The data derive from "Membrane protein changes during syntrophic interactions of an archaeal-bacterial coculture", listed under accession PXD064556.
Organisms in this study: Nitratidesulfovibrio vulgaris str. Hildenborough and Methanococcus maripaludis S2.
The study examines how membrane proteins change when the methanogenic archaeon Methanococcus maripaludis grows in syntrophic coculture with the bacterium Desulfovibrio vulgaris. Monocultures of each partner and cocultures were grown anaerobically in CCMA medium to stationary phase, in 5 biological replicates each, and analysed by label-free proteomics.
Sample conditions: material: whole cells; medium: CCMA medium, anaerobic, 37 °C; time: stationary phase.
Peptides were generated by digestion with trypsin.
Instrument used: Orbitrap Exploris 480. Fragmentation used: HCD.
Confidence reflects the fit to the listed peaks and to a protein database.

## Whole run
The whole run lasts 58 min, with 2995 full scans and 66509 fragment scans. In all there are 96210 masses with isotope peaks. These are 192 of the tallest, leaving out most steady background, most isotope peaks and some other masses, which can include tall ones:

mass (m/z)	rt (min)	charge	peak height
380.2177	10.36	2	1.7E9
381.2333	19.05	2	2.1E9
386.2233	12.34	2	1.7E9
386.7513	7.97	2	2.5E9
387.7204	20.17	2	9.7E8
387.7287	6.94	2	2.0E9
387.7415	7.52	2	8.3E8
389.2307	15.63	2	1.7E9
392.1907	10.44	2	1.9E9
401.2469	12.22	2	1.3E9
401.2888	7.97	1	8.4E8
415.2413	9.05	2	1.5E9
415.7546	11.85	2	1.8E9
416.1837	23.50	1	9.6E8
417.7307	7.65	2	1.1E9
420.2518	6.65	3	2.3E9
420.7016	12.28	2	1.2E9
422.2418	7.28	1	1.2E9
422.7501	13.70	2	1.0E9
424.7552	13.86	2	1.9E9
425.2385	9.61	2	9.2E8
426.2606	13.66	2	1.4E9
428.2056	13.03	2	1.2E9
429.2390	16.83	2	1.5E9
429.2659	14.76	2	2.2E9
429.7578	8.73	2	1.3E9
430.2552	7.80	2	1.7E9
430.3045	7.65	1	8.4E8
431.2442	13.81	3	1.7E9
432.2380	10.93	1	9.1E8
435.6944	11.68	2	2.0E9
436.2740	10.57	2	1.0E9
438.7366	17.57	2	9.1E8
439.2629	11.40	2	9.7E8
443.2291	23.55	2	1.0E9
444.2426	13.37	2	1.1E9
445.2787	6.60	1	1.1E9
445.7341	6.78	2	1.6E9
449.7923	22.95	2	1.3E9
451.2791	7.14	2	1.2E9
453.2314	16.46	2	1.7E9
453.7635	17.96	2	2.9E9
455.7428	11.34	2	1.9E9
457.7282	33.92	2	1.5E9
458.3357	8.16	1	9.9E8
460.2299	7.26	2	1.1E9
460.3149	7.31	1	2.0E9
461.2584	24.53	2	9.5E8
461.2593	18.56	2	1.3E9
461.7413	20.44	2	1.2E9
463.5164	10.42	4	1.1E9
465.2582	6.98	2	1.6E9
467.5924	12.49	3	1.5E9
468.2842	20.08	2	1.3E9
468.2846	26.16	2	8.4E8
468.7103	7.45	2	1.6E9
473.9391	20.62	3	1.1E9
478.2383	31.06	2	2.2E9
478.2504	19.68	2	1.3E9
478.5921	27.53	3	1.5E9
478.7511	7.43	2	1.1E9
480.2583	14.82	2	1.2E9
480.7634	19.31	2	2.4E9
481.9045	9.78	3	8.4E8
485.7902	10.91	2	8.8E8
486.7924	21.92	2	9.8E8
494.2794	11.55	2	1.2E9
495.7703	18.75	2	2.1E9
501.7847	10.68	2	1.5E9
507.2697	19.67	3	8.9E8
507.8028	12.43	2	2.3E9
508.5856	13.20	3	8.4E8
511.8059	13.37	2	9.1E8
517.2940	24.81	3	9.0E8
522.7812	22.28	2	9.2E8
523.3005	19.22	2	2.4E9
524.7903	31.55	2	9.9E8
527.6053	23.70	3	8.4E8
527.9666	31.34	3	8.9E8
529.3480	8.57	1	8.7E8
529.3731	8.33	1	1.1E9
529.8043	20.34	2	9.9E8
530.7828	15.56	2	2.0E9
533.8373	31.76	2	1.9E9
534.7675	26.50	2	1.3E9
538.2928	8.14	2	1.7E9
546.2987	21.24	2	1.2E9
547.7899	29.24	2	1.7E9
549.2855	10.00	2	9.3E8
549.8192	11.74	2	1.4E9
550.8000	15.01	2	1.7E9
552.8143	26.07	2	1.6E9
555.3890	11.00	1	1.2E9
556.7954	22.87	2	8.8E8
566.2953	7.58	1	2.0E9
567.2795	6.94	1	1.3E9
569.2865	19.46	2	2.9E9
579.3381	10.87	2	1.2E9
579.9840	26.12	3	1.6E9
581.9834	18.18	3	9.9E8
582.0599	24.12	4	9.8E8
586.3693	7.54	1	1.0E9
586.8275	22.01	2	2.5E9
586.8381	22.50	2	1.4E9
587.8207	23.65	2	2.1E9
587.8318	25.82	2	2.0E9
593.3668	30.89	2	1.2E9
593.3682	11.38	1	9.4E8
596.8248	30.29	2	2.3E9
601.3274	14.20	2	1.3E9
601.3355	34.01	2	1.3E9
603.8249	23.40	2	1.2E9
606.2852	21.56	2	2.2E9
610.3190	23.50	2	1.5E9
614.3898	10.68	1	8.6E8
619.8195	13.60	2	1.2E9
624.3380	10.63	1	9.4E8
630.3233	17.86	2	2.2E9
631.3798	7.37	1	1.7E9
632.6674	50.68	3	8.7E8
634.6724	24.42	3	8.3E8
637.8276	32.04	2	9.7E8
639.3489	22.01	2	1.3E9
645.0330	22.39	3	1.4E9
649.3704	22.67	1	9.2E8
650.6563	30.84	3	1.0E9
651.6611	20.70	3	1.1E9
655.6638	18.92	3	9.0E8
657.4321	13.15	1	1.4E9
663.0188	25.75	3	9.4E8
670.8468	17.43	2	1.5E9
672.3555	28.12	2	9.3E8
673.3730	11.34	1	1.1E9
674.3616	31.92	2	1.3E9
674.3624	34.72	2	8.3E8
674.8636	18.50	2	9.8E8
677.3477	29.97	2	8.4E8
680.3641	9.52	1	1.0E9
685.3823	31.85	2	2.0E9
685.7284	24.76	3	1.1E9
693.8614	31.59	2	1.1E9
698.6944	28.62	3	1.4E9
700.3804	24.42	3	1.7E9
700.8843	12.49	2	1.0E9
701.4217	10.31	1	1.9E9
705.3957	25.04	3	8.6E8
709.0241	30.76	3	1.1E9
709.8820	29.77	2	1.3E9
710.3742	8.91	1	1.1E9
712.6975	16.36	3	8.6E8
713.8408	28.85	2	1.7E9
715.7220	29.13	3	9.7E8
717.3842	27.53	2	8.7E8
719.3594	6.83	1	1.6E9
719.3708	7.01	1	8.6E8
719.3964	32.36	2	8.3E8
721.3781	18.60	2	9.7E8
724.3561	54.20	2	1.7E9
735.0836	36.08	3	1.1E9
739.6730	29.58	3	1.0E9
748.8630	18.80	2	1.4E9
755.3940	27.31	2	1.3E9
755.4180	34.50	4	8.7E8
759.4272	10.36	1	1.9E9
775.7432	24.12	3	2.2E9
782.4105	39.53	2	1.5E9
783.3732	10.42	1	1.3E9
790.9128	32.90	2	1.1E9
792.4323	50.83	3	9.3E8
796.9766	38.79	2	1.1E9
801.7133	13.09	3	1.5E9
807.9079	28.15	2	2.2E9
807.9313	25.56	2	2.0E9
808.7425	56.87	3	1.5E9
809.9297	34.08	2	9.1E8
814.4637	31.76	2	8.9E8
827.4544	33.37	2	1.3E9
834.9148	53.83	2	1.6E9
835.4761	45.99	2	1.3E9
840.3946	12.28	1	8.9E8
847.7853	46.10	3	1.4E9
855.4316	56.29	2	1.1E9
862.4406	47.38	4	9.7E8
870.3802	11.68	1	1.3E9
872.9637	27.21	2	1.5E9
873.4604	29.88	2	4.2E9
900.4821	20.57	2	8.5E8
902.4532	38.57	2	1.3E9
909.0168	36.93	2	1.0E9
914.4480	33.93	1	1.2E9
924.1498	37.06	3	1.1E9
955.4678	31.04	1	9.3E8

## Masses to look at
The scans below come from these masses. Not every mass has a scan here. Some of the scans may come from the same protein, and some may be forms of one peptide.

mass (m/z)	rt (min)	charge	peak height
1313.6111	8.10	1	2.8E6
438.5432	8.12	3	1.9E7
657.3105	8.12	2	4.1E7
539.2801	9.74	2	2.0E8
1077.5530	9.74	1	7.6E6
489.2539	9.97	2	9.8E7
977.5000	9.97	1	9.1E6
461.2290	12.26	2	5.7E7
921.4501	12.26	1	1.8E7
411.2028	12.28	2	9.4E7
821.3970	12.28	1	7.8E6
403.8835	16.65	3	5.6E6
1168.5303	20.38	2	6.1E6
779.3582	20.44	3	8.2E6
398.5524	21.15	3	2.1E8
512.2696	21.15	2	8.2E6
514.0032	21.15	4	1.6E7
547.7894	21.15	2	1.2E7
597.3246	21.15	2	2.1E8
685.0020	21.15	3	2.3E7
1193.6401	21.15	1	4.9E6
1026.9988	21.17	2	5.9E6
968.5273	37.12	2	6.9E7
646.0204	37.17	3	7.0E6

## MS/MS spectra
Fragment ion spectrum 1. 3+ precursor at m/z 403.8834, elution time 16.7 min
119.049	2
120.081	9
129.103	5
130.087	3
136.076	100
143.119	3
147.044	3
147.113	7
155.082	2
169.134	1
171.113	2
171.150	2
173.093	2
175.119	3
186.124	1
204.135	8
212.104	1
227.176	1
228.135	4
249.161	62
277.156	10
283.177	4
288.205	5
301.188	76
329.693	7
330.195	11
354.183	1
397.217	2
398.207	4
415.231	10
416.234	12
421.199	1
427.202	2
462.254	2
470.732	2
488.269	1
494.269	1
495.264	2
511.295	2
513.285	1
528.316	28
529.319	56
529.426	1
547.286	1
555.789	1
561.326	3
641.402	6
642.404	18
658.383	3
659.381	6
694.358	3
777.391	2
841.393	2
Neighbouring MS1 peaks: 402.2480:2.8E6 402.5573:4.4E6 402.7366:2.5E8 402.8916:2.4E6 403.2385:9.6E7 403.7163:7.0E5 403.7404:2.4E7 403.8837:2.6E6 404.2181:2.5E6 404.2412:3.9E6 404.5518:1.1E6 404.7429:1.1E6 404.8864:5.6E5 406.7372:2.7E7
Interpretation: VAVVM[+15.9949]FEDKR
Confidence: very likely
Source protein: Lipoprotein, putative (DVU_0761, Q72E18, Nitratidesulfovibrio vulgaris)
Assignments: 120.081 is imm. F; 143.119 is a2; 171.113 is b2; 175.119 is y1; 398.207 is parent-NH3^3; 421.199 is y6^2; 470.732 is y7^2; 547.286 is y4; 555.789 is y9^2; 694.358 is y5; 777.391 is y6-CH4SO; 841.393 is y6
Another precursor seems to contribute: YILNPGK, charge 2, m/z 402.74; its peaks: 147.113 is y1; 204.135 is y2; 277.156 is b2; 301.188 is y3; 415.231 is y4; 528.316 is y5; 641.402 is y6

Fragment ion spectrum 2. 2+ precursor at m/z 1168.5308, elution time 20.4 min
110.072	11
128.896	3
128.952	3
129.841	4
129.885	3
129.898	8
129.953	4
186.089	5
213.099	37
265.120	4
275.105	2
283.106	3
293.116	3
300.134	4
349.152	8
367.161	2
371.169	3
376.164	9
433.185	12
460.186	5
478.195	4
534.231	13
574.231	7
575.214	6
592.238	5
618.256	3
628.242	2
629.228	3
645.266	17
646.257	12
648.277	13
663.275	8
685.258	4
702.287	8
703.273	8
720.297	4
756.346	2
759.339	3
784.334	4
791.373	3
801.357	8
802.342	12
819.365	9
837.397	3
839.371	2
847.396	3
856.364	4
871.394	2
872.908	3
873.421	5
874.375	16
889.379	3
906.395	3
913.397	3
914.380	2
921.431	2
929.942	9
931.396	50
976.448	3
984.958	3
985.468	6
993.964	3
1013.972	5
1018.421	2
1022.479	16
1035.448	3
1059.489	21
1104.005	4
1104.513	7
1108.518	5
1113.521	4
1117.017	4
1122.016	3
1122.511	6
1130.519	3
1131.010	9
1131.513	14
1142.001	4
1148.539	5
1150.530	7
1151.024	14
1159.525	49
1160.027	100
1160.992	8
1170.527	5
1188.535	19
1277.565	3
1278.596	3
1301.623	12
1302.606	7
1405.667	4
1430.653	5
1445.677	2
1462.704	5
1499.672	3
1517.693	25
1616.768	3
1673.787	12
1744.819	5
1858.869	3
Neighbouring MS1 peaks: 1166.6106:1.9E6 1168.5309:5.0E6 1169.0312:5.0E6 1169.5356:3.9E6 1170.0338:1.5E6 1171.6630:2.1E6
Interpretation: EYGQNAGVSEIEKGPENTGYHG
Confidence: near certain
Source protein: CDC48 cell division cycle protein family member (MMP0176, Q6M0U2, Methanococcus maripaludis)
Assignments: 110.072 is imm. H; 186.089 is internal-GQ; 213.099 is y2; 265.120 is a2; 275.105 is b2-H2O; 293.116 is b2; 300.134 is internal-GQN; 349.152 is internal-YGQ; 371.169 is internal-GQNA; 376.164 is y3; 433.185 is y4; 460.186 is b4-H2O; 478.195 is b4; 534.231 is y5; 574.231 is b5-H2O; 575.214 is b5-NH3; 592.238 is b5; 645.266 is b6-H2O; 646.257 is b6-NH3; 648.277 is y6; 663.275 is b6; 702.287 is b7-H2O; 703.273 is b7-NH3; 720.297 is b7; 759.339 is y14^2; 791.373 is a8; 801.357 is b8-H2O; 802.342 is b8-NH3; 819.365 is b8; 837.397 is y16^2; 856.364 is y8-H2O; 872.908 is y17^2; 874.375 is y8; 889.379 is b9-NH3; 906.395 is b9; 913.397 is y9-H2O; 914.380 is y9-NH3; 921.431 is y18-NH3^2; 929.942 is y18^2; 931.396 is y9; 984.958 is y19-H2O^2; 985.468 is y19-NH3^2; 993.964 is y19^2; 1013.972 is y20-NH3^2; 1018.421 is b10-NH3; 1022.479 is y20^2; 1035.448 is b10; 1059.489 is y10; 1104.005 is y21^2; 1104.513 is y21^2 isotope; 1122.016 is b21-H2O^2; 1122.511 is b21-NH3^2; 1130.519 is b11-H2O; 1131.010 is b21^2; 1131.513 is b11-NH3; 1148.539 is b11; 1159.525 is parent-H2O^2; 1160.027 is parent-NH3^2; 1170.527 is y11-H2O; 1188.535 is y11; 1277.565 is b12; 1301.623 is y12; 1405.667 is b13; 1430.653 is y13; 1445.677 is b14-NH3; 1462.704 is b14; 1499.672 is y14-H2O; 1517.693 is y14; 1616.768 is y15; 1673.787 is y16; 1744.819 is y17; 1858.869 is y18

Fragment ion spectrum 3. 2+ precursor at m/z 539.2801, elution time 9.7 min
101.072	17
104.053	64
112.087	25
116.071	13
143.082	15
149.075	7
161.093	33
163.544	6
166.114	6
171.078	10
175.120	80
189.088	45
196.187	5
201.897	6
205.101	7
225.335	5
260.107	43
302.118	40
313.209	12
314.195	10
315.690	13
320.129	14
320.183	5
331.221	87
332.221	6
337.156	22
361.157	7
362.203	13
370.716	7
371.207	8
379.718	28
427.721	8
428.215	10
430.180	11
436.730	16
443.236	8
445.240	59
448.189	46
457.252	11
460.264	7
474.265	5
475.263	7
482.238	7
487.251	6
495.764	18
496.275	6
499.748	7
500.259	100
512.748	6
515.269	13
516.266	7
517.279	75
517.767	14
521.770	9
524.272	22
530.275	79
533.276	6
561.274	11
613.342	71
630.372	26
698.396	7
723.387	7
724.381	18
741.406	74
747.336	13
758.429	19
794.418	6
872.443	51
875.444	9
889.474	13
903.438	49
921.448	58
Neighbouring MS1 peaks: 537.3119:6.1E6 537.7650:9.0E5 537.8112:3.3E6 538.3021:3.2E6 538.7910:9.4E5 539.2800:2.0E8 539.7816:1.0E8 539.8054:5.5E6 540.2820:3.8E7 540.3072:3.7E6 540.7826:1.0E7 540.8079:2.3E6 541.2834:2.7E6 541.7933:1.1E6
Interpretation: STMQIGERR
Confidence: near certain
Source protein: Lipoprotein, putative (DVU_0761, Q72E18, Nitratidesulfovibrio vulgaris)
Assignments: 101.072 is imm. Q; 104.053 is imm. M; 112.087 is imm. R-NH3; 161.093 is a2; 171.078 is b2-H2O; 175.120 is y1; 189.088 is b2; 260.107 is internal-MQ; 302.118 is b3-H2O; 313.209 is y2-H2O; 314.195 is y2-NH3; 315.690 is y5^2; 320.129 is b3; 331.221 is y2; 361.157 is internal-TMQ; 370.716 is y6-H2O^2; 371.207 is y6-NH3^2; 379.718 is y6^2; 428.215 is internal-QIGE; 430.180 is b4-H2O; 436.730 is y7-NH3^2; 443.236 is y3-NH3; 445.240 is y7^2; 448.189 is b4; 460.264 is y3; 487.251 is y8-NH3^2; 495.764 is y8^2; 500.259 is y4-NH3; 530.275 is parent-H2O^2; 533.276 is a5; 561.274 is b5; 613.342 is y5-NH3; 630.372 is y5; 741.406 is y6-NH3; 747.336 is b7; 758.429 is y6; 872.443 is y7-NH3; 875.444 is a8; 889.474 is y7; 903.438 is b8

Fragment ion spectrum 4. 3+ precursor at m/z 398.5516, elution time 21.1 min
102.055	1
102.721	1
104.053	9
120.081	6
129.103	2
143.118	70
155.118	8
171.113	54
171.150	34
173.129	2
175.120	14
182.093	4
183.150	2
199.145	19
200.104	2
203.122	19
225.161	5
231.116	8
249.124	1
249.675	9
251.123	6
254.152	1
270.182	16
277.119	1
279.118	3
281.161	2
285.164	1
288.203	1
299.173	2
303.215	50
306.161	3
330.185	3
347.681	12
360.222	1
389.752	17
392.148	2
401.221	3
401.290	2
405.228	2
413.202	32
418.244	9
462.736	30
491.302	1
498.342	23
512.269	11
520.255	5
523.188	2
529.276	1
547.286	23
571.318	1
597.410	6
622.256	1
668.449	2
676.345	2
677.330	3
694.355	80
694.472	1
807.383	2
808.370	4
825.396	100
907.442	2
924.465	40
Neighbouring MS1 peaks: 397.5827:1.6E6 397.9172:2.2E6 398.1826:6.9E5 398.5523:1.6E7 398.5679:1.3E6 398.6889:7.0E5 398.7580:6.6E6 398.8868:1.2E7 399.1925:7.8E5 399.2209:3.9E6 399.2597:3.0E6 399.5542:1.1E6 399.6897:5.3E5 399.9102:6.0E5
Relative to scan 1, the neutral mass is about 16.00 Da lighter. The peaks in common include that scan's b2, y1, y4 and y5. Moved by the same mass, divided by the ion's charge: that scan's y6 to 825.396, y6^2 to 413.202, y7^2 to 462.736.
Interpretation: VAVVMFEDKR
Confidence: near certain
Source protein: Lipoprotein, putative (DVU_0761, Q72E18, Nitratidesulfovibrio vulgaris)
Assignments: 102.055 is imm. E; 104.053 is imm. M; 120.081 is imm. F; 143.118 is a2; 171.113 is b2; 171.150 is internal-VV-CO; 175.120 is y1; 199.145 is internal-VV; 203.122 is internal-VM-CO; 231.116 is internal-VM; 249.124 is internal-FE-CO; 251.123 is internal-MF-CO; 270.182 is b3; 277.119 is internal-FE; 279.118 is internal-MF; 303.215 is y2; 330.185 is internal-VVM; 347.681 is y5^2; 392.148 is internal-FED; 401.221 is internal-AVVM; 413.202 is y6^2; 418.244 is y3; 462.736 is y7^2; 512.269 is y8^2; 523.188 is internal-MFED; 529.276 is y4-H2O; 547.286 is y4; 676.345 is y5-H2O; 677.330 is y5-NH3; 694.355 is y5; 807.383 is y6-H2O; 808.370 is y6-NH3; 825.396 is y6; 907.442 is y7-NH3; 924.465 is y7
Another precursor seems to contribute: QAVPLLR, charge 2, m/z 398.76; its peaks: 200.104 is b2; 288.203 is y2; 299.173 is b3; 401.290 is y3; 498.342 is y4; 597.410 is y5; 668.449 is y6

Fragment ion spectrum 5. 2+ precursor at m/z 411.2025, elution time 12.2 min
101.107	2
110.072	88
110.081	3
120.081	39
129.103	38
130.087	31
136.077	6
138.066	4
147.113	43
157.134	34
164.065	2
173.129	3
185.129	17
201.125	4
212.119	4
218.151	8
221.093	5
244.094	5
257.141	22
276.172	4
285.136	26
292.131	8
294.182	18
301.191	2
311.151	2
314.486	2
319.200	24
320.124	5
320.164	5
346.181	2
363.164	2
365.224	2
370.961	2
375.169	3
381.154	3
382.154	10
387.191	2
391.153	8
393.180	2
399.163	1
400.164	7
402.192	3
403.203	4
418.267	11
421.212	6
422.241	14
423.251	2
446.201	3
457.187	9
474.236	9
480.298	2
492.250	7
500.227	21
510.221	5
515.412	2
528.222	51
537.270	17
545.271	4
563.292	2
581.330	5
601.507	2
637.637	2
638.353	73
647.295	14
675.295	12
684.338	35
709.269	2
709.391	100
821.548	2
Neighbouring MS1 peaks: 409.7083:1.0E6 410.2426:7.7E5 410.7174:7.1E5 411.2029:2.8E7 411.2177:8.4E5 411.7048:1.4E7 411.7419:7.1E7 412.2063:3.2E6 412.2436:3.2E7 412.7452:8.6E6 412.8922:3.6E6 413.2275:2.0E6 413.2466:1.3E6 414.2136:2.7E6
Interpretation: HFDGAFK
Confidence: near certain
Source protein: CDC48 cell division cycle protein family member (MMP0176, Q6M0U2, Methanococcus maripaludis)
Assignments: 101.107 is imm. K; 110.072 is imm. H; 120.081 is imm. F; 129.103 is y1-H2O; 130.087 is y1-NH3; 147.113 is y1; 244.094 is internal-DGA; 257.141 is a2; 276.172 is y2-H2O; 285.136 is b2; 294.182 is y2; 320.124 is internal-FDG; 365.224 is y3; 382.154 is b3-H2O; 400.164 is b3; 422.241 is y4; 457.187 is b4; 500.227 is a5; 528.222 is b5; 537.270 is y5; 647.295 is a6; 675.295 is b6; 684.338 is y6
Another precursor seems to contribute: IAGYVTAK, charge 2, m/z 411.74; its peaks: 185.129 is b2; 218.151 is y2; 319.200 is y3; 418.267 is y4; 581.330 is y5; 638.353 is y6; 709.391 is y7

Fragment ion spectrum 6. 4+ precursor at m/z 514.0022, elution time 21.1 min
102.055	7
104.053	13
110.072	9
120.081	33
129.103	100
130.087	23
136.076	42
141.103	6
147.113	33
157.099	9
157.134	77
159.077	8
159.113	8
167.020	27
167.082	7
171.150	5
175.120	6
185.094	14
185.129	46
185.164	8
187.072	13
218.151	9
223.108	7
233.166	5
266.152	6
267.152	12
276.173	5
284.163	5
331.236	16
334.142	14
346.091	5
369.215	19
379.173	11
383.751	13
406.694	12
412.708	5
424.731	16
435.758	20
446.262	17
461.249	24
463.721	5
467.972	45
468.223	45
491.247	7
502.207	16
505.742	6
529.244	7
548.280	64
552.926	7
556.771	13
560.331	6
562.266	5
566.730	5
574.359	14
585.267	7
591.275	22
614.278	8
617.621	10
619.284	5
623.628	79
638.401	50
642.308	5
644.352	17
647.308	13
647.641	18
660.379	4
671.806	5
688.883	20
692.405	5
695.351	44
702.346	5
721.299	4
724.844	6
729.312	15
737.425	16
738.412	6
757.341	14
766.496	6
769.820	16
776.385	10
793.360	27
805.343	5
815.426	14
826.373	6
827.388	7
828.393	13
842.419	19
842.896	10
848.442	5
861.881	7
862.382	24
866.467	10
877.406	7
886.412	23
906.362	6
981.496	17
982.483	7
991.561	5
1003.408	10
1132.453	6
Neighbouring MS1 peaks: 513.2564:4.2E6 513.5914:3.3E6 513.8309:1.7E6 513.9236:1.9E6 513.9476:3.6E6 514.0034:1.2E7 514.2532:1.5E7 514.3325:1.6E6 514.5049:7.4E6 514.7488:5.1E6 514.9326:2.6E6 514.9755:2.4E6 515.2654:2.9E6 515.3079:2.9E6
Interpretation: IAPSVKDDDMDEYKDLAK
Confidence: near certain
Source protein: CDC48 cell division cycle protein family member (MMP0176, Q6M0U2, Methanococcus maripaludis)
Assignments: 102.055 is imm. E; 104.053 is imm. M; 129.103 is y1-H2O; 130.087 is y1-NH3; 136.076 is imm. Y; 147.113 is y1; 157.134 is a2; 185.129 is b2; 218.151 is y2; 266.152 is internal-PSV-H2O; 284.163 is internal-PSV; 331.236 is y3; 346.091 is internal-DDD; 369.215 is b4; 424.731 is y7-H2O^2; 446.262 is y4; 467.972 is y16^4; 468.223 is y16^4 isotope; 491.247 is y8^2; 529.244 is y13^3; 556.771 is y9^2; 562.266 is y14^3; 574.359 is y5; 585.267 is b11-H2O^2; 591.275 is y15^3; 623.628 is y16^3; 647.308 is y17^3; 647.641 is y17^3 isotope; 729.312 is y12^2; 737.425 is y6; 793.360 is y13^2; 842.896 is y14^2; 861.881 is b15^2; 866.467 is y7; 877.406 is y15-H2O^2; 886.412 is y15^2; 981.496 is y8

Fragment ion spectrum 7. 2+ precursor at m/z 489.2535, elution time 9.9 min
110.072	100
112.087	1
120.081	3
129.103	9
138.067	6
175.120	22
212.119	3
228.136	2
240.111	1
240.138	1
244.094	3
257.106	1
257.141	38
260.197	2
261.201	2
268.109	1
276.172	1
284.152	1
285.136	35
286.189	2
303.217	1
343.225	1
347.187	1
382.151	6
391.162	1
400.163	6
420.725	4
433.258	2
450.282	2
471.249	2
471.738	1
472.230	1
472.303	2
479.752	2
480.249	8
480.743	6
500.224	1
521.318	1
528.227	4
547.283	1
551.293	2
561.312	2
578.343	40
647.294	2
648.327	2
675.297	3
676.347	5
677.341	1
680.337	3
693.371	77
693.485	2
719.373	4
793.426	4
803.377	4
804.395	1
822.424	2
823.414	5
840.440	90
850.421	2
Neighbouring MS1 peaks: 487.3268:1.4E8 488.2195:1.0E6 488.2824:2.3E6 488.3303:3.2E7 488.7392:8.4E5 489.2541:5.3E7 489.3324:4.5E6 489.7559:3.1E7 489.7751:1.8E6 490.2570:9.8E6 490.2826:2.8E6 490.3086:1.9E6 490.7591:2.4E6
Against scan 5, the neutral mass is about 156.10 Da heavier. The peaks in common include scan 5's b2, b3, b5 and b6. Moved by the same mass: scan 5's y1 to 303.217 (y2 here), y2 to 450.282 (y3 here), y3 to 521.318 (y4 here), y4 to 578.343 (y5 here), y5 to 693.371 (y6 here).
Interpretation: HFDGAFKR
Confidence: near certain
Source protein: CDC48 cell division cycle protein family member (MMP0176, Q6M0U2, Methanococcus maripaludis)
Assignments: 110.072 is imm. H; 112.087 is imm. R-NH3; 120.081 is imm. F; 175.120 is y1; 244.094 is internal-DGA; 257.141 is a2; 276.172 is internal-FK; 285.136 is b2; 286.189 is y2-NH3; 303.217 is y2; 347.187 is y6^2; 382.151 is b3-H2O; 391.162 is internal-FDGA; 400.163 is b3; 420.725 is y7^2; 433.258 is y3-NH3; 450.282 is y3; 480.249 is parent-H2O^2; 480.743 is parent-NH3^2; 500.224 is a5; 521.318 is y4; 528.227 is b5; 561.312 is y5-NH3; 578.343 is y5; 647.294 is a6; 675.297 is b6; 676.347 is y6-NH3; 693.371 is y6; 803.377 is b7; 822.424 is y7-H2O; 823.414 is y7-NH3; 840.440 is y7

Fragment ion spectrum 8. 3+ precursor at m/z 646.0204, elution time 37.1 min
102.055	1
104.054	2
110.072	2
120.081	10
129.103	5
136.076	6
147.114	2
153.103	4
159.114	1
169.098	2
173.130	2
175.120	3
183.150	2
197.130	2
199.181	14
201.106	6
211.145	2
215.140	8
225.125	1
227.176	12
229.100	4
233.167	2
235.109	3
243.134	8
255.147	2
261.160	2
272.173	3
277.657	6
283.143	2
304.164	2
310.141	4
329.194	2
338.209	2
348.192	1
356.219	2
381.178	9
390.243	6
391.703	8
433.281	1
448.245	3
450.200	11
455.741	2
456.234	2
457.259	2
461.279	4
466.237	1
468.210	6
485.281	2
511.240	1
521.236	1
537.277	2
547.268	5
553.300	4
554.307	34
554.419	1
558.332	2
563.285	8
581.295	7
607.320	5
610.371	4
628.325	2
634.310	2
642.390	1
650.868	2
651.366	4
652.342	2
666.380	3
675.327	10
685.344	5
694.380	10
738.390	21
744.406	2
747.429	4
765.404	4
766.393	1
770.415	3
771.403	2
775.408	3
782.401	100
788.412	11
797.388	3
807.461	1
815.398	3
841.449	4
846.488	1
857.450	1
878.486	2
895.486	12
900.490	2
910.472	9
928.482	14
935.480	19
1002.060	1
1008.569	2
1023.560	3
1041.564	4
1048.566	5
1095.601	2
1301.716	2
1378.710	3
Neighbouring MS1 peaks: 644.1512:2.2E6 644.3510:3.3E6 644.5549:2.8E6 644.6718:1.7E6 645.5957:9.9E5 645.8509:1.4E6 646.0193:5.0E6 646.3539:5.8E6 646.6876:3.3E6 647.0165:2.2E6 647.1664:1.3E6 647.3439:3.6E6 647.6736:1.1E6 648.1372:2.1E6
Interpretation: LLYAPPDASILPMPNAPR
Confidence: near certain
Source protein: Lipoprotein, putative (DVU_0761, Q72E18, Nitratidesulfovibrio vulgaris)
Assignments: 104.054 is imm. M; 136.076 is imm. Y; 169.098 is internal-AP; 175.120 is y1; 183.150 is internal-LP-CO; 199.181 is a2; 201.106 is internal-PM-CO; 211.145 is internal-LP; 227.176 is b2; 229.100 is internal-PM; 235.109 is internal-YA; 255.147 is y2-NH3; 272.173 is y2; 277.657 is y5^2; 283.143 is internal-PNA; 310.141 is internal-PPD; 348.192 is internal-LYA; 381.178 is internal-APPD; 390.243 is b3; 391.703 is y7^2; 433.281 is a4; 448.245 is y8^2; 457.259 is y4; 461.279 is b4; 468.210 is internal-PPDAS; 537.277 is y5-NH3; 554.307 is y5; 558.332 is b5; 581.295 is internal-PPDASI; 685.344 is y6; 738.390 is y14^2; 770.415 is b7; 782.401 is y7; 841.449 is b8; 895.486 is y8; 900.490 is a9; 910.472 is b9-H2O; 928.482 is b9; 1008.569 is y9; 1023.560 is b10-H2O; 1041.564 is b10; 1095.601 is y10; 1378.710 is y13
Another precursor seems to contribute: ELIFLQSMGPR, charge 2, m/z 645.85; its peaks: 243.134 is b2; 329.194 is y3; 356.219 is b3; 547.268 is y5; 675.327 is y6; 788.412 is y7; 935.480 is y8; 1048.566 is y9

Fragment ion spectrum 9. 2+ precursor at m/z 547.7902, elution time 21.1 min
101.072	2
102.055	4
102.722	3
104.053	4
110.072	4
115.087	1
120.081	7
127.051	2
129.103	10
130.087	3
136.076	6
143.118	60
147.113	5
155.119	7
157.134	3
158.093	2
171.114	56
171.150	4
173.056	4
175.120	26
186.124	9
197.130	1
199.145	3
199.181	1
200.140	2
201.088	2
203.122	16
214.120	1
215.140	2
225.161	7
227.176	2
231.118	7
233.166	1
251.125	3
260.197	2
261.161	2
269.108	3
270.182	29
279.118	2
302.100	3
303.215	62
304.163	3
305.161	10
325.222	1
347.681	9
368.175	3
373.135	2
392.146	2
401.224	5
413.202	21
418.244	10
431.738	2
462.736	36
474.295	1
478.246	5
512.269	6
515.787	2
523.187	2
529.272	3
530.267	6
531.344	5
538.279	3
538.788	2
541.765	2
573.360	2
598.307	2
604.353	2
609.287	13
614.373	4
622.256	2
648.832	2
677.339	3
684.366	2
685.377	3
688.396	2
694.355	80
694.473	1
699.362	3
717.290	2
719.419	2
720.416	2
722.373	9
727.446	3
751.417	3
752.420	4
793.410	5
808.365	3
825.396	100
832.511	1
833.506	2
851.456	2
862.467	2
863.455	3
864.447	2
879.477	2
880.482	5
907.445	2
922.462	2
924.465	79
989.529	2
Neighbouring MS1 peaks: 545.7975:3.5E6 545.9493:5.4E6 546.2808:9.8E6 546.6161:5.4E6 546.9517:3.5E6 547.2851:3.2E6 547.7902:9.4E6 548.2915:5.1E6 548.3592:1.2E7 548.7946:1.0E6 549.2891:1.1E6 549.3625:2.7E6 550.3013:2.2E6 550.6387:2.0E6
Relative to scan 4, the neutral mass is about 99.07 Da lighter. The two peak together, so the shorter may have broken off the longer in the ion source. Recurring here: scan 4's y3, y5, y5^2, y6, y6^2, y7, y7^2 and y8^2. Moved by the same mass: scan 4's b3 to 171.114 (b2 here).
Interpretation: AVVMFEDKR
Confidence: near certain
Source protein: Lipoprotein, putative (DVU_0761, Q72E18, Nitratidesulfovibrio vulgaris)
Assignments: 102.055 is imm. E; 104.053 is imm. M; 120.081 is imm. F; 143.118 is a2; 158.093 is y1-NH3; 171.114 is b2; 171.150 is internal-VV-CO; 175.120 is y1; 199.145 is internal-VV; 203.122 is internal-VM-CO; 231.118 is internal-VM; 251.125 is internal-MF-CO; 270.182 is b3; 279.118 is internal-MF; 303.215 is y2; 347.681 is y5^2; 392.146 is internal-FED; 401.224 is b4; 413.202 is y6^2; 418.244 is y3; 462.736 is y7^2; 512.269 is y8^2; 523.187 is internal-MFED; 529.272 is y4-H2O; 538.788 is parent-H2O^2; 677.339 is b6; 694.355 is y5; 808.365 is y6-NH3; 825.396 is y6; 907.445 is y7-NH3; 924.465 is y7

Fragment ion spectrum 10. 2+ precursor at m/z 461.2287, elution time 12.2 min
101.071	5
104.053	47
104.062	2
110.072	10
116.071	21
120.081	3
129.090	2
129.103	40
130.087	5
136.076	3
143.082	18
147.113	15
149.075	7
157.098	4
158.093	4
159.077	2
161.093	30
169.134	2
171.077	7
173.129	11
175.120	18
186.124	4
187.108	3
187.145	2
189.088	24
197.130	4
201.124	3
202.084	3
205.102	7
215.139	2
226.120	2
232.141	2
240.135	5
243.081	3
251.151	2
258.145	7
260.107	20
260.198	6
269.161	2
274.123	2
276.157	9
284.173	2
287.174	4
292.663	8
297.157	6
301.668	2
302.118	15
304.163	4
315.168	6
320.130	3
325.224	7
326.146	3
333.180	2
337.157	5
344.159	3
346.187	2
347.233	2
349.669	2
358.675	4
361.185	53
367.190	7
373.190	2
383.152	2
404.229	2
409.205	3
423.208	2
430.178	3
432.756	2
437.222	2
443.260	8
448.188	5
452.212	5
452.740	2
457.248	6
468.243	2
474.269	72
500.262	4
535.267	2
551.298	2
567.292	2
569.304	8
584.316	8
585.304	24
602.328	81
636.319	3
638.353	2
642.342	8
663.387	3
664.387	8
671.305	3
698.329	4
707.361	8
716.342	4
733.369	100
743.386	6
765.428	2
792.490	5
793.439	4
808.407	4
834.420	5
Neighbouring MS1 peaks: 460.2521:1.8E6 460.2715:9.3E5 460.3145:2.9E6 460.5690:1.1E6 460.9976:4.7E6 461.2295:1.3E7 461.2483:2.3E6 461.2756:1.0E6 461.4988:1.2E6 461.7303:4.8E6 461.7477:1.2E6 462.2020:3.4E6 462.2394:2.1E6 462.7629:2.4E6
Relative to scan 3, the neutral mass is about 156.10 Da lighter. Recurring here: scan 3's b2, b3, b4 and y1. Shifted by that mass, divided by the ion's charge: that scan's y3 to 304.163 (y2 here), y5 to 474.269 (y4 here), y6 to 602.328 (y5 here), y6^2 to 301.668 (y5^2 here), y7 to 733.369 (y6 here).
Interpretation: STMQIGER
Confidence: near certain
Source protein: Lipoprotein, putative (DVU_0761, Q72E18, Nitratidesulfovibrio vulgaris)
Assignments: 101.071 is imm. Q; 104.053 is imm. M; 158.093 is y1-NH3; 161.093 is a2; 171.077 is b2-H2O; 175.120 is y1; 189.088 is b2; 260.107 is internal-MQ; 292.663 is y5-H2O^2; 301.668 is y5^2; 302.118 is b3-H2O; 304.163 is y2; 320.130 is b3; 344.159 is y3-NH3; 358.675 is y6-NH3^2; 361.185 is y3; 367.190 is y6^2; 373.190 is internal-MQI; 430.178 is b4-H2O; 448.188 is b4; 457.248 is y4-NH3; 474.269 is y4; 584.316 is y5-H2O; 585.304 is y5-NH3; 602.328 is y5; 716.342 is y6-NH3; 733.369 is y6; 834.420 is y7

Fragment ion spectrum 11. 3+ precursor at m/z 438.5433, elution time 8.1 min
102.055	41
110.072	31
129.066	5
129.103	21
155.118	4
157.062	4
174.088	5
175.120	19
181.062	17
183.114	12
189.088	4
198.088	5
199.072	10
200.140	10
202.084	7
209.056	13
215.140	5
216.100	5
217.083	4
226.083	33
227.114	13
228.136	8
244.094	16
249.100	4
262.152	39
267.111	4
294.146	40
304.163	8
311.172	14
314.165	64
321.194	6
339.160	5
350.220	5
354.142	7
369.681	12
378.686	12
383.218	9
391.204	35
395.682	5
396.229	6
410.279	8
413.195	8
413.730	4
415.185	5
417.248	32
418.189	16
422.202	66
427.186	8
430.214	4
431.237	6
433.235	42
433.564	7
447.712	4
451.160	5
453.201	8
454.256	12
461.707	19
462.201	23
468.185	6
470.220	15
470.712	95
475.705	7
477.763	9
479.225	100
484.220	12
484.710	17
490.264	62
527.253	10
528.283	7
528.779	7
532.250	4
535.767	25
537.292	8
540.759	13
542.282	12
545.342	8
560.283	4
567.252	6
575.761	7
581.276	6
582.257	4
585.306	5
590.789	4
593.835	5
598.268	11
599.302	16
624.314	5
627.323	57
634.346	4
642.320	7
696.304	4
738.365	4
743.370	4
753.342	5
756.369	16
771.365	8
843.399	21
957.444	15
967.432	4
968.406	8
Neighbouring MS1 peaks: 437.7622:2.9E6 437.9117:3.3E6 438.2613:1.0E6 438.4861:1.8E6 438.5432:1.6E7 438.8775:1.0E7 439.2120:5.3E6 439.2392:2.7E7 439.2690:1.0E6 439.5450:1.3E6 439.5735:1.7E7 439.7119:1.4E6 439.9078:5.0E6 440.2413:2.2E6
Interpretation: ENINSEHVESR
Confidence: near certain
Source protein: CDC48 cell division cycle protein family member (MMP0176, Q6M0U2, Methanococcus maripaludis)
Assignments: 102.055 is a1; 110.072 is imm. H; 174.088 is internal-NS-CO; 175.120 is y1; 189.088 is internal-SE-CO; 199.072 is internal-SE-H2O; 200.140 is internal-NI-CO; 202.084 is internal-NS; 216.100 is a2; 217.083 is internal-SE; 226.083 is b2-H2O; 228.136 is internal-NI; 244.094 is b2; 249.100 is internal-EH-H2O; 262.152 is y2; 267.111 is internal-EH; 314.165 is y5^2; 354.142 is internal-SEH; 369.681 is y6-H2O^2; 378.686 is y6^2; 413.195 is y7-H2O^2; 422.202 is y7^2; 468.185 is internal-NSEH; 470.220 is y8-H2O^2; 470.712 is y8-NH3^2; 479.225 is y8^2; 490.264 is y4; 527.253 is y9-NH3^2; 535.767 is y9^2; 627.323 is y5; 756.369 is y6; 843.399 is y7; 957.444 is y8
Another precursor seems to contribute: ELRENEKIER, charge 3, m/z 439.24; its peaks: 304.163 is y2; 417.248 is y3; 528.283 is b4; 545.342 is y4; 642.320 is b5; 771.365 is b6

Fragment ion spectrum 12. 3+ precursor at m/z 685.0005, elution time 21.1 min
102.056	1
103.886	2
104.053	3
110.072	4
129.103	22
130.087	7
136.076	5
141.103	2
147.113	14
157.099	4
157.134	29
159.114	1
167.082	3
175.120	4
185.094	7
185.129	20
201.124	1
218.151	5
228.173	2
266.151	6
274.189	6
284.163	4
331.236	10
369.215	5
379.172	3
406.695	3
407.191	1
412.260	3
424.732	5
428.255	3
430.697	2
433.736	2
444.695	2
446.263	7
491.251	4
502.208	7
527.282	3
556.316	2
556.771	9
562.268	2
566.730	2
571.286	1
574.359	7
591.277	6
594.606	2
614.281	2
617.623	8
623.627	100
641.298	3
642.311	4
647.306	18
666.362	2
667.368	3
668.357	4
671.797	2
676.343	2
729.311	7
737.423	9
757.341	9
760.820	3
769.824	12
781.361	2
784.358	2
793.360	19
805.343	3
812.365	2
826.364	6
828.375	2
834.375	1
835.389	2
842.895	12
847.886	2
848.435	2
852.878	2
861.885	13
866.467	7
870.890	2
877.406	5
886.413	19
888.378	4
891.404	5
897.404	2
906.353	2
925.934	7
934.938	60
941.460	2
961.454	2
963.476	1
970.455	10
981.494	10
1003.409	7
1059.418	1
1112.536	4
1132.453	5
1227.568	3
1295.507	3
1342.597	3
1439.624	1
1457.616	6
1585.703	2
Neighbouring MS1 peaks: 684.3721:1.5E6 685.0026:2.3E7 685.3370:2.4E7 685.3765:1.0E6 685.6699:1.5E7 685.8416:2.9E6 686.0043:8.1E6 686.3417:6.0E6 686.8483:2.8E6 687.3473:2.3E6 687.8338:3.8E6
The same neutral mass as scan 6, in a different charge state and at about the same time. Recurring here: that scan's y9^2, y12^2, y13^2, y14^2, y15^2, y15^3, y16^3 and y17^3.
Interpretation: IAPSVKDDDMDEYKDLAK
Confidence: near certain
Source protein: CDC48 cell division cycle protein family member (MMP0176, Q6M0U2, Methanococcus maripaludis)
Assignments: 102.056 is imm. E; 104.053 is imm. M; 129.103 is y1-H2O; 130.087 is y1-NH3; 136.076 is imm. Y; 147.113 is y1; 157.099 is internal-PS-CO; 157.134 is a2; 167.082 is internal-PS-H2O; 185.094 is internal-PS; 185.129 is b2; 201.124 is y2-NH3; 218.151 is y2; 228.173 is internal-VK; 266.151 is internal-PSV-H2O; 284.163 is internal-PSV; 331.236 is y3; 369.215 is b4; 407.191 is internal-YKD; 412.260 is internal-PSVK; 424.732 is y7-H2O^2; 428.255 is y4-H2O; 433.736 is y7^2; 446.263 is y4; 491.251 is y8^2; 527.282 is internal-PSVKD; 556.771 is y9^2; 574.359 is y5; 591.277 is y15^3; 614.281 is y10^2; 623.627 is y16^3; 642.311 is internal-PSVKDD; 647.306 is y17^3; 671.797 is y11^2; 729.311 is y12^2; 737.423 is y6; 784.358 is y13-H2O^2; 793.360 is y13^2; 834.375 is y14-NH3^2; 842.895 is y14^2; 852.878 is b15-H2O^2; 861.885 is b15^2; 866.467 is y7; 877.406 is y15-H2O^2; 886.413 is y15^2; 925.934 is y16-H2O^2; 934.938 is y16^2; 941.460 is b9; 961.454 is y17-H2O^2; 963.476 is y8-H2O; 970.455 is y17^2; 981.494 is y8; 1112.536 is y9; 1227.568 is y10; 1342.597 is y11; 1457.616 is y12; 1585.703 is y13

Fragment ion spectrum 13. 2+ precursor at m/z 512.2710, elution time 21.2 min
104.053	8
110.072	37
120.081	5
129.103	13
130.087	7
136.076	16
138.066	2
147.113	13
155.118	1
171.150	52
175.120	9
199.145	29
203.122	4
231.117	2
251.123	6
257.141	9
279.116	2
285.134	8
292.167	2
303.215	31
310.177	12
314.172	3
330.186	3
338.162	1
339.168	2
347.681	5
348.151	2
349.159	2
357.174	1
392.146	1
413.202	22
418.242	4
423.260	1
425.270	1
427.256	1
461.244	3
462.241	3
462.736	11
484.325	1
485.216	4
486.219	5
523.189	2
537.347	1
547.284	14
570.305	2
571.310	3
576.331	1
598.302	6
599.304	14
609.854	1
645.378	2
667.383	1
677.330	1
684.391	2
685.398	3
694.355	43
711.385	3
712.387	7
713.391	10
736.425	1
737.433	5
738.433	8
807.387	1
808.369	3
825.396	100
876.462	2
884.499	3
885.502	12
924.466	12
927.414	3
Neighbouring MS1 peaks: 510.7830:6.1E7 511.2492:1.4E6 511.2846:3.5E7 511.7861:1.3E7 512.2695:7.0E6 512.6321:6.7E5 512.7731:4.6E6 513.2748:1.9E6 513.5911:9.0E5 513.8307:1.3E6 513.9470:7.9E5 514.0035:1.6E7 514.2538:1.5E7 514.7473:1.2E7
Against scan 9, the neutral mass is about 71.04 Da lighter. The two peak together, so the shorter may have broken off the longer in the ion source. The peaks in common include scan 9's y2, y3, y5, y5^2, y6, y6^2, y7 and y7^2. Moved by the same mass: that scan's b3 to 199.145 (b2 here), b4 to 330.186 (b3 here).
Interpretation: VVMFEDKR
Confidence: near certain
Source protein: Lipoprotein, putative (DVU_0761, Q72E18, Nitratidesulfovibrio vulgaris)
Assignments: 104.053 is imm. M; 120.081 is imm. F; 171.150 is a2; 175.120 is y1; 199.145 is b2; 203.122 is internal-VM-CO; 231.117 is internal-VM; 251.123 is internal-MF-CO; 279.116 is internal-MF; 303.215 is y2; 330.186 is b3; 339.168 is y5-NH3^2; 347.681 is y5^2; 392.146 is internal-FED; 413.202 is y6^2; 418.242 is y3; 462.736 is y7^2; 523.189 is internal-MFED; 547.284 is y4; 677.330 is y5-NH3; 694.355 is y5; 807.387 is y6-H2O; 808.369 is y6-NH3; 825.396 is y6; 924.466 is y7

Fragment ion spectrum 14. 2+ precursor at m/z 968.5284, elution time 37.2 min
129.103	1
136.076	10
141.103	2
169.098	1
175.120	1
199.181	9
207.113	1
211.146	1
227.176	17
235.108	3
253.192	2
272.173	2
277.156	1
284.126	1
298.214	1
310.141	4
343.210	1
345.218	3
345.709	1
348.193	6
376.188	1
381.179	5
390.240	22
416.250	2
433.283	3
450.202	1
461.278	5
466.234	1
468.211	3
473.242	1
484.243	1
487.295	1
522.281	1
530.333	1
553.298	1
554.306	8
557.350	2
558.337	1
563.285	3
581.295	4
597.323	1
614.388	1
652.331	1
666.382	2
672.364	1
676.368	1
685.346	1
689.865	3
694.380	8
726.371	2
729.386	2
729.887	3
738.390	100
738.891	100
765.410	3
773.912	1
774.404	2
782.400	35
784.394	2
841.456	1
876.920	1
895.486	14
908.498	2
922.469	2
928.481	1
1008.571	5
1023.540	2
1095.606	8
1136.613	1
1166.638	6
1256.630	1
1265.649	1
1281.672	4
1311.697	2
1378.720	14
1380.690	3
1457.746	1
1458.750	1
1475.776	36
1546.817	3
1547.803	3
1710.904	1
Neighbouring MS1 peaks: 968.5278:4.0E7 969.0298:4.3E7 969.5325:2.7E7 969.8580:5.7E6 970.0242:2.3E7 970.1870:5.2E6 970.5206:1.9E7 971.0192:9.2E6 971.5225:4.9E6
Same neutral mass as scan 8, at another charge and at about the same time. Shared peaks include that scan's y5, y6, y7, y8, y9, y10, y13 and y14^2.
Interpretation: LLYAPPDASILPMPNAPR
Confidence: near certain
Source protein: Lipoprotein, putative (DVU_0761, Q72E18, Nitratidesulfovibrio vulgaris)
Assignments: 136.076 is imm. Y; 141.103 is internal-AP-CO; 169.098 is internal-AP; 175.120 is y1; 199.181 is a2; 207.113 is internal-YA-CO; 211.146 is internal-LP; 227.176 is b2; 235.108 is internal-YA; 272.173 is y2; 277.156 is internal-LY; 284.126 is internal-PDA; 310.141 is internal-PPD; 343.210 is y3; 348.193 is internal-LYA; 381.179 is internal-APPD; 390.240 is b3; 433.283 is a4; 461.278 is b4; 468.211 is internal-PPDAS; 484.243 is internal-PDASI; 554.306 is y5; 581.295 is internal-PPDASI; 597.323 is internal-PDASIL; 685.346 is y6; 689.865 is y13^2; 729.386 is y14-H2O^2; 729.887 is y14-H2O^2 isotope; 738.390 is y14^2; 738.891 is y14^2 isotope; 773.912 is y15^2; 782.400 is y7; 841.456 is b8; 895.486 is y8; 928.481 is b9; 1008.571 is y9; 1095.606 is y10; 1166.638 is y11; 1281.672 is y12; 1378.720 is y13; 1458.750 is y14-NH3; 1475.776 is y14; 1546.817 is y15

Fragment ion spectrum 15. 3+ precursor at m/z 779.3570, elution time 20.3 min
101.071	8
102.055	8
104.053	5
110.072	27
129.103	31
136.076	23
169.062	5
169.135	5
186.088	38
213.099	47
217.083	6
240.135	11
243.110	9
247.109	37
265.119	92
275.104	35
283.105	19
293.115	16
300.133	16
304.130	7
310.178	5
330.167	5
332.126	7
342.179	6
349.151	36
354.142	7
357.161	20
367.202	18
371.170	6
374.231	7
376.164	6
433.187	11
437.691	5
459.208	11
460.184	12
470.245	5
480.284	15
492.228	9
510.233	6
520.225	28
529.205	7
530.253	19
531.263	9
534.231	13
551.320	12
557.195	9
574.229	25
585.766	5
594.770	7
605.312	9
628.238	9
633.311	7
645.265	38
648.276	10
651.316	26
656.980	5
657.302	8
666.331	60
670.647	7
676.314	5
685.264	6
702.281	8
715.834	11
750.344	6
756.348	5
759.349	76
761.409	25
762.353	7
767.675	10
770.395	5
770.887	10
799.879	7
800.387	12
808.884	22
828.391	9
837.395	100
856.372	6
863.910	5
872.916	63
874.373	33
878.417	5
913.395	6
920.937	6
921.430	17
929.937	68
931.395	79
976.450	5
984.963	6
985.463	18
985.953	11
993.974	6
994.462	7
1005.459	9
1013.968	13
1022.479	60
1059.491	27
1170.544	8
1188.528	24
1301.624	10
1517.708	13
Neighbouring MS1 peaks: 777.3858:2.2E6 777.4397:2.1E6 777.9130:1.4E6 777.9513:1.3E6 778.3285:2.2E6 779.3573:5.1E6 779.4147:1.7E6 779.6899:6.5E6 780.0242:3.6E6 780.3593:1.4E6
The same neutral mass as scan 2, in a different charge state and at about the same time. The peaks in common include that scan's y12, y14, y14^2, y16^2, y17^2, y18^2, y19^2 and y20^2.
Interpretation: EYGQNAGVSEIEKGPENTGYHG
Confidence: near certain
Source protein: CDC48 cell division cycle protein family member (MMP0176, Q6M0U2, Methanococcus maripaludis)
Assignments: 101.071 is imm. Q; 102.055 is a1; 110.072 is imm. H; 136.076 is imm. Y; 186.088 is internal-GQ; 213.099 is y2; 217.083 is internal-SE; 243.110 is internal-QN; 265.119 is a2; 275.104 is b2-H2O; 293.115 is b2; 300.133 is internal-GQN; 330.167 is internal-SEI; 332.126 is b3-H2O; 342.179 is internal-NAGV; 349.151 is internal-YGQ; 371.170 is internal-GQNA; 376.164 is y3; 433.187 is y4; 437.691 is y8^2; 459.208 is internal-SEIE; 460.184 is b4-H2O; 530.253 is y10^2; 534.231 is y5; 574.229 is b5-H2O; 585.766 is y11-H2O^2; 594.770 is y11^2; 645.265 is b6-H2O; 648.276 is y6; 651.316 is y12^2; 715.834 is y13^2; 750.344 is y14-H2O^2; 759.349 is y14^2; 799.879 is y15-H2O^2; 800.387 is y15-H2O^2 isotope; 808.884 is y15^2; 828.391 is y16-H2O^2; 837.395 is y16^2; 863.910 is y17-H2O^2; 872.916 is y17^2; 874.373 is y8; 920.937 is y18-H2O^2; 921.430 is y18-NH3^2; 929.937 is y18^2; 931.395 is y9; 984.963 is y19-H2O^2; 993.974 is y19^2; 1013.968 is y20-NH3^2; 1022.479 is y20^2; 1059.491 is y10; 1188.528 is y11; 1301.624 is y12; 1517.708 is y14

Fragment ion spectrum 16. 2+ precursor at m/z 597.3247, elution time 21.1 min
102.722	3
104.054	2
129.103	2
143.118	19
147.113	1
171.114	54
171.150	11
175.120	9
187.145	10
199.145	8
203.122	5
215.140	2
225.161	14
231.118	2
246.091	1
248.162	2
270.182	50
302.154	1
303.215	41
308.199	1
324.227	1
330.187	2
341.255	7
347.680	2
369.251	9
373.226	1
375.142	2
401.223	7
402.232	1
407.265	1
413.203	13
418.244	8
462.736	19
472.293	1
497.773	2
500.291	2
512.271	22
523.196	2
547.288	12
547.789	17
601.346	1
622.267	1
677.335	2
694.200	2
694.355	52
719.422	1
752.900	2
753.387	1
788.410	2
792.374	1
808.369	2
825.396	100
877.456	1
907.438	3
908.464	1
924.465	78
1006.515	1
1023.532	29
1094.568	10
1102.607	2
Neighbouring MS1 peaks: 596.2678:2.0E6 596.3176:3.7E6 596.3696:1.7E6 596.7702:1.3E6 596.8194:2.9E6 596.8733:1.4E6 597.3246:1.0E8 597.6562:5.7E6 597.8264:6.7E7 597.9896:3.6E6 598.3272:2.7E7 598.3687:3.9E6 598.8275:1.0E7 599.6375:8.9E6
The same neutral mass as scan 4, at another charge and at about the same time. The peaks in common include that scan's y4, y5, y5^2, y6, y6^2, y7, y7^2 and y8^2.
Interpretation: VAVVMFEDKR
Confidence: near certain
Source protein: Lipoprotein, putative (DVU_0761, Q72E18, Nitratidesulfovibrio vulgaris)
Assignments: 104.054 is imm. M; 143.118 is a2; 171.114 is b2; 171.150 is internal-VV-CO; 175.120 is y1; 199.145 is internal-VV; 203.122 is internal-VM-CO; 231.118 is internal-VM; 270.182 is b3; 303.215 is y2; 330.187 is internal-VVM; 341.255 is a4; 347.680 is y5^2; 369.251 is b4; 401.223 is internal-AVVM; 413.203 is y6^2; 418.244 is y3; 462.736 is y7^2; 500.291 is b5; 512.271 is y8^2; 547.288 is y4; 547.789 is y9^2; 694.355 is y5; 808.369 is y6-NH3; 825.396 is y6; 907.438 is y7-NH3; 924.465 is y7; 1006.515 is y8-NH3; 1023.532 is y8; 1094.568 is y9

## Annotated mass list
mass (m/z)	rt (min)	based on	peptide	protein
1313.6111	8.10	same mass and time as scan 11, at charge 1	ENINSEHVESR	CDC48 cell division cycle protein family member (Q6M0U2)
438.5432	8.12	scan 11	ENINSEHVESR	CDC48 cell division cycle protein family member (Q6M0U2)
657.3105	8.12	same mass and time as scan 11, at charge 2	ENINSEHVESR	CDC48 cell division cycle protein family member (Q6M0U2)
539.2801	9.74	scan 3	STMQIGERR	Lipoprotein, putative (Q72E18)
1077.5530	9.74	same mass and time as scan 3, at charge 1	STMQIGERR	Lipoprotein, putative (Q72E18)
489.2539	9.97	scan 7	HFDGAFKR	CDC48 cell division cycle protein family member (Q6M0U2)
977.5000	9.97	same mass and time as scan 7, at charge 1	HFDGAFKR	CDC48 cell division cycle protein family member (Q6M0U2)
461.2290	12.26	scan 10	STMQIGER	Lipoprotein, putative (Q72E18)
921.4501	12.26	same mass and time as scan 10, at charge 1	STMQIGER	Lipoprotein, putative (Q72E18)
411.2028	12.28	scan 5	HFDGAFK	CDC48 cell division cycle protein family member (Q6M0U2)
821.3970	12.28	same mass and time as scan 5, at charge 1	HFDGAFK	CDC48 cell division cycle protein family member (Q6M0U2)
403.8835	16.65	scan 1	VAVVM[+15.9949]FEDKR	Lipoprotein, putative (Q72E18)
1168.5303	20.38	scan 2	EYGQNAGVSEIEKGPENTGYHG	CDC48 cell division cycle protein family member (Q6M0U2)
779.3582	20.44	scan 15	EYGQNAGVSEIEKGPENTGYHG	CDC48 cell division cycle protein family member (Q6M0U2)
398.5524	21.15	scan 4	VAVVMFEDKR	Lipoprotein, putative (Q72E18)
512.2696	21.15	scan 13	VVMFEDKR	Lipoprotein, putative (Q72E18)
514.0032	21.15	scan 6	IAPSVKDDDMDEYKDLAK	CDC48 cell division cycle protein family member (Q6M0U2)
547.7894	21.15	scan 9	AVVMFEDKR	Lipoprotein, putative (Q72E18)
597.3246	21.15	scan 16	VAVVMFEDKR	Lipoprotein, putative (Q72E18)
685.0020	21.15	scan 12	IAPSVKDDDMDEYKDLAK	CDC48 cell division cycle protein family member (Q6M0U2)
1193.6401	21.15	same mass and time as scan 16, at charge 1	VAVVMFEDKR	Lipoprotein, putative (Q72E18)
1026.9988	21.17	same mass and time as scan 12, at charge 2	IAPSVKDDDMDEYKDLAK	CDC48 cell division cycle protein family member (Q6M0U2)
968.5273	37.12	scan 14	LLYAPPDASILPMPNAPR	Lipoprotein, putative (Q72E18)
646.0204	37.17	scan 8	LLYAPPDASILPMPNAPR	Lipoprotein, putative (Q72E18)

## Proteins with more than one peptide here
- Scans 1, 3, 4, 8, 9, 10, 13, 14 and 16: 6 peptides of Lipoprotein, putative (DVU_0761, Q72E18, Nitratidesulfovibrio vulgaris). These scans cover residues 34-70 of its 196 residues.
- Scans 2, 5, 6, 7, 11, 12 and 15: 5 peptides of CDC48 cell division cycle protein family member (MMP0176, Q6M0U2, Methanococcus maripaludis). These scans cover residues 730-788 of its 788 residues.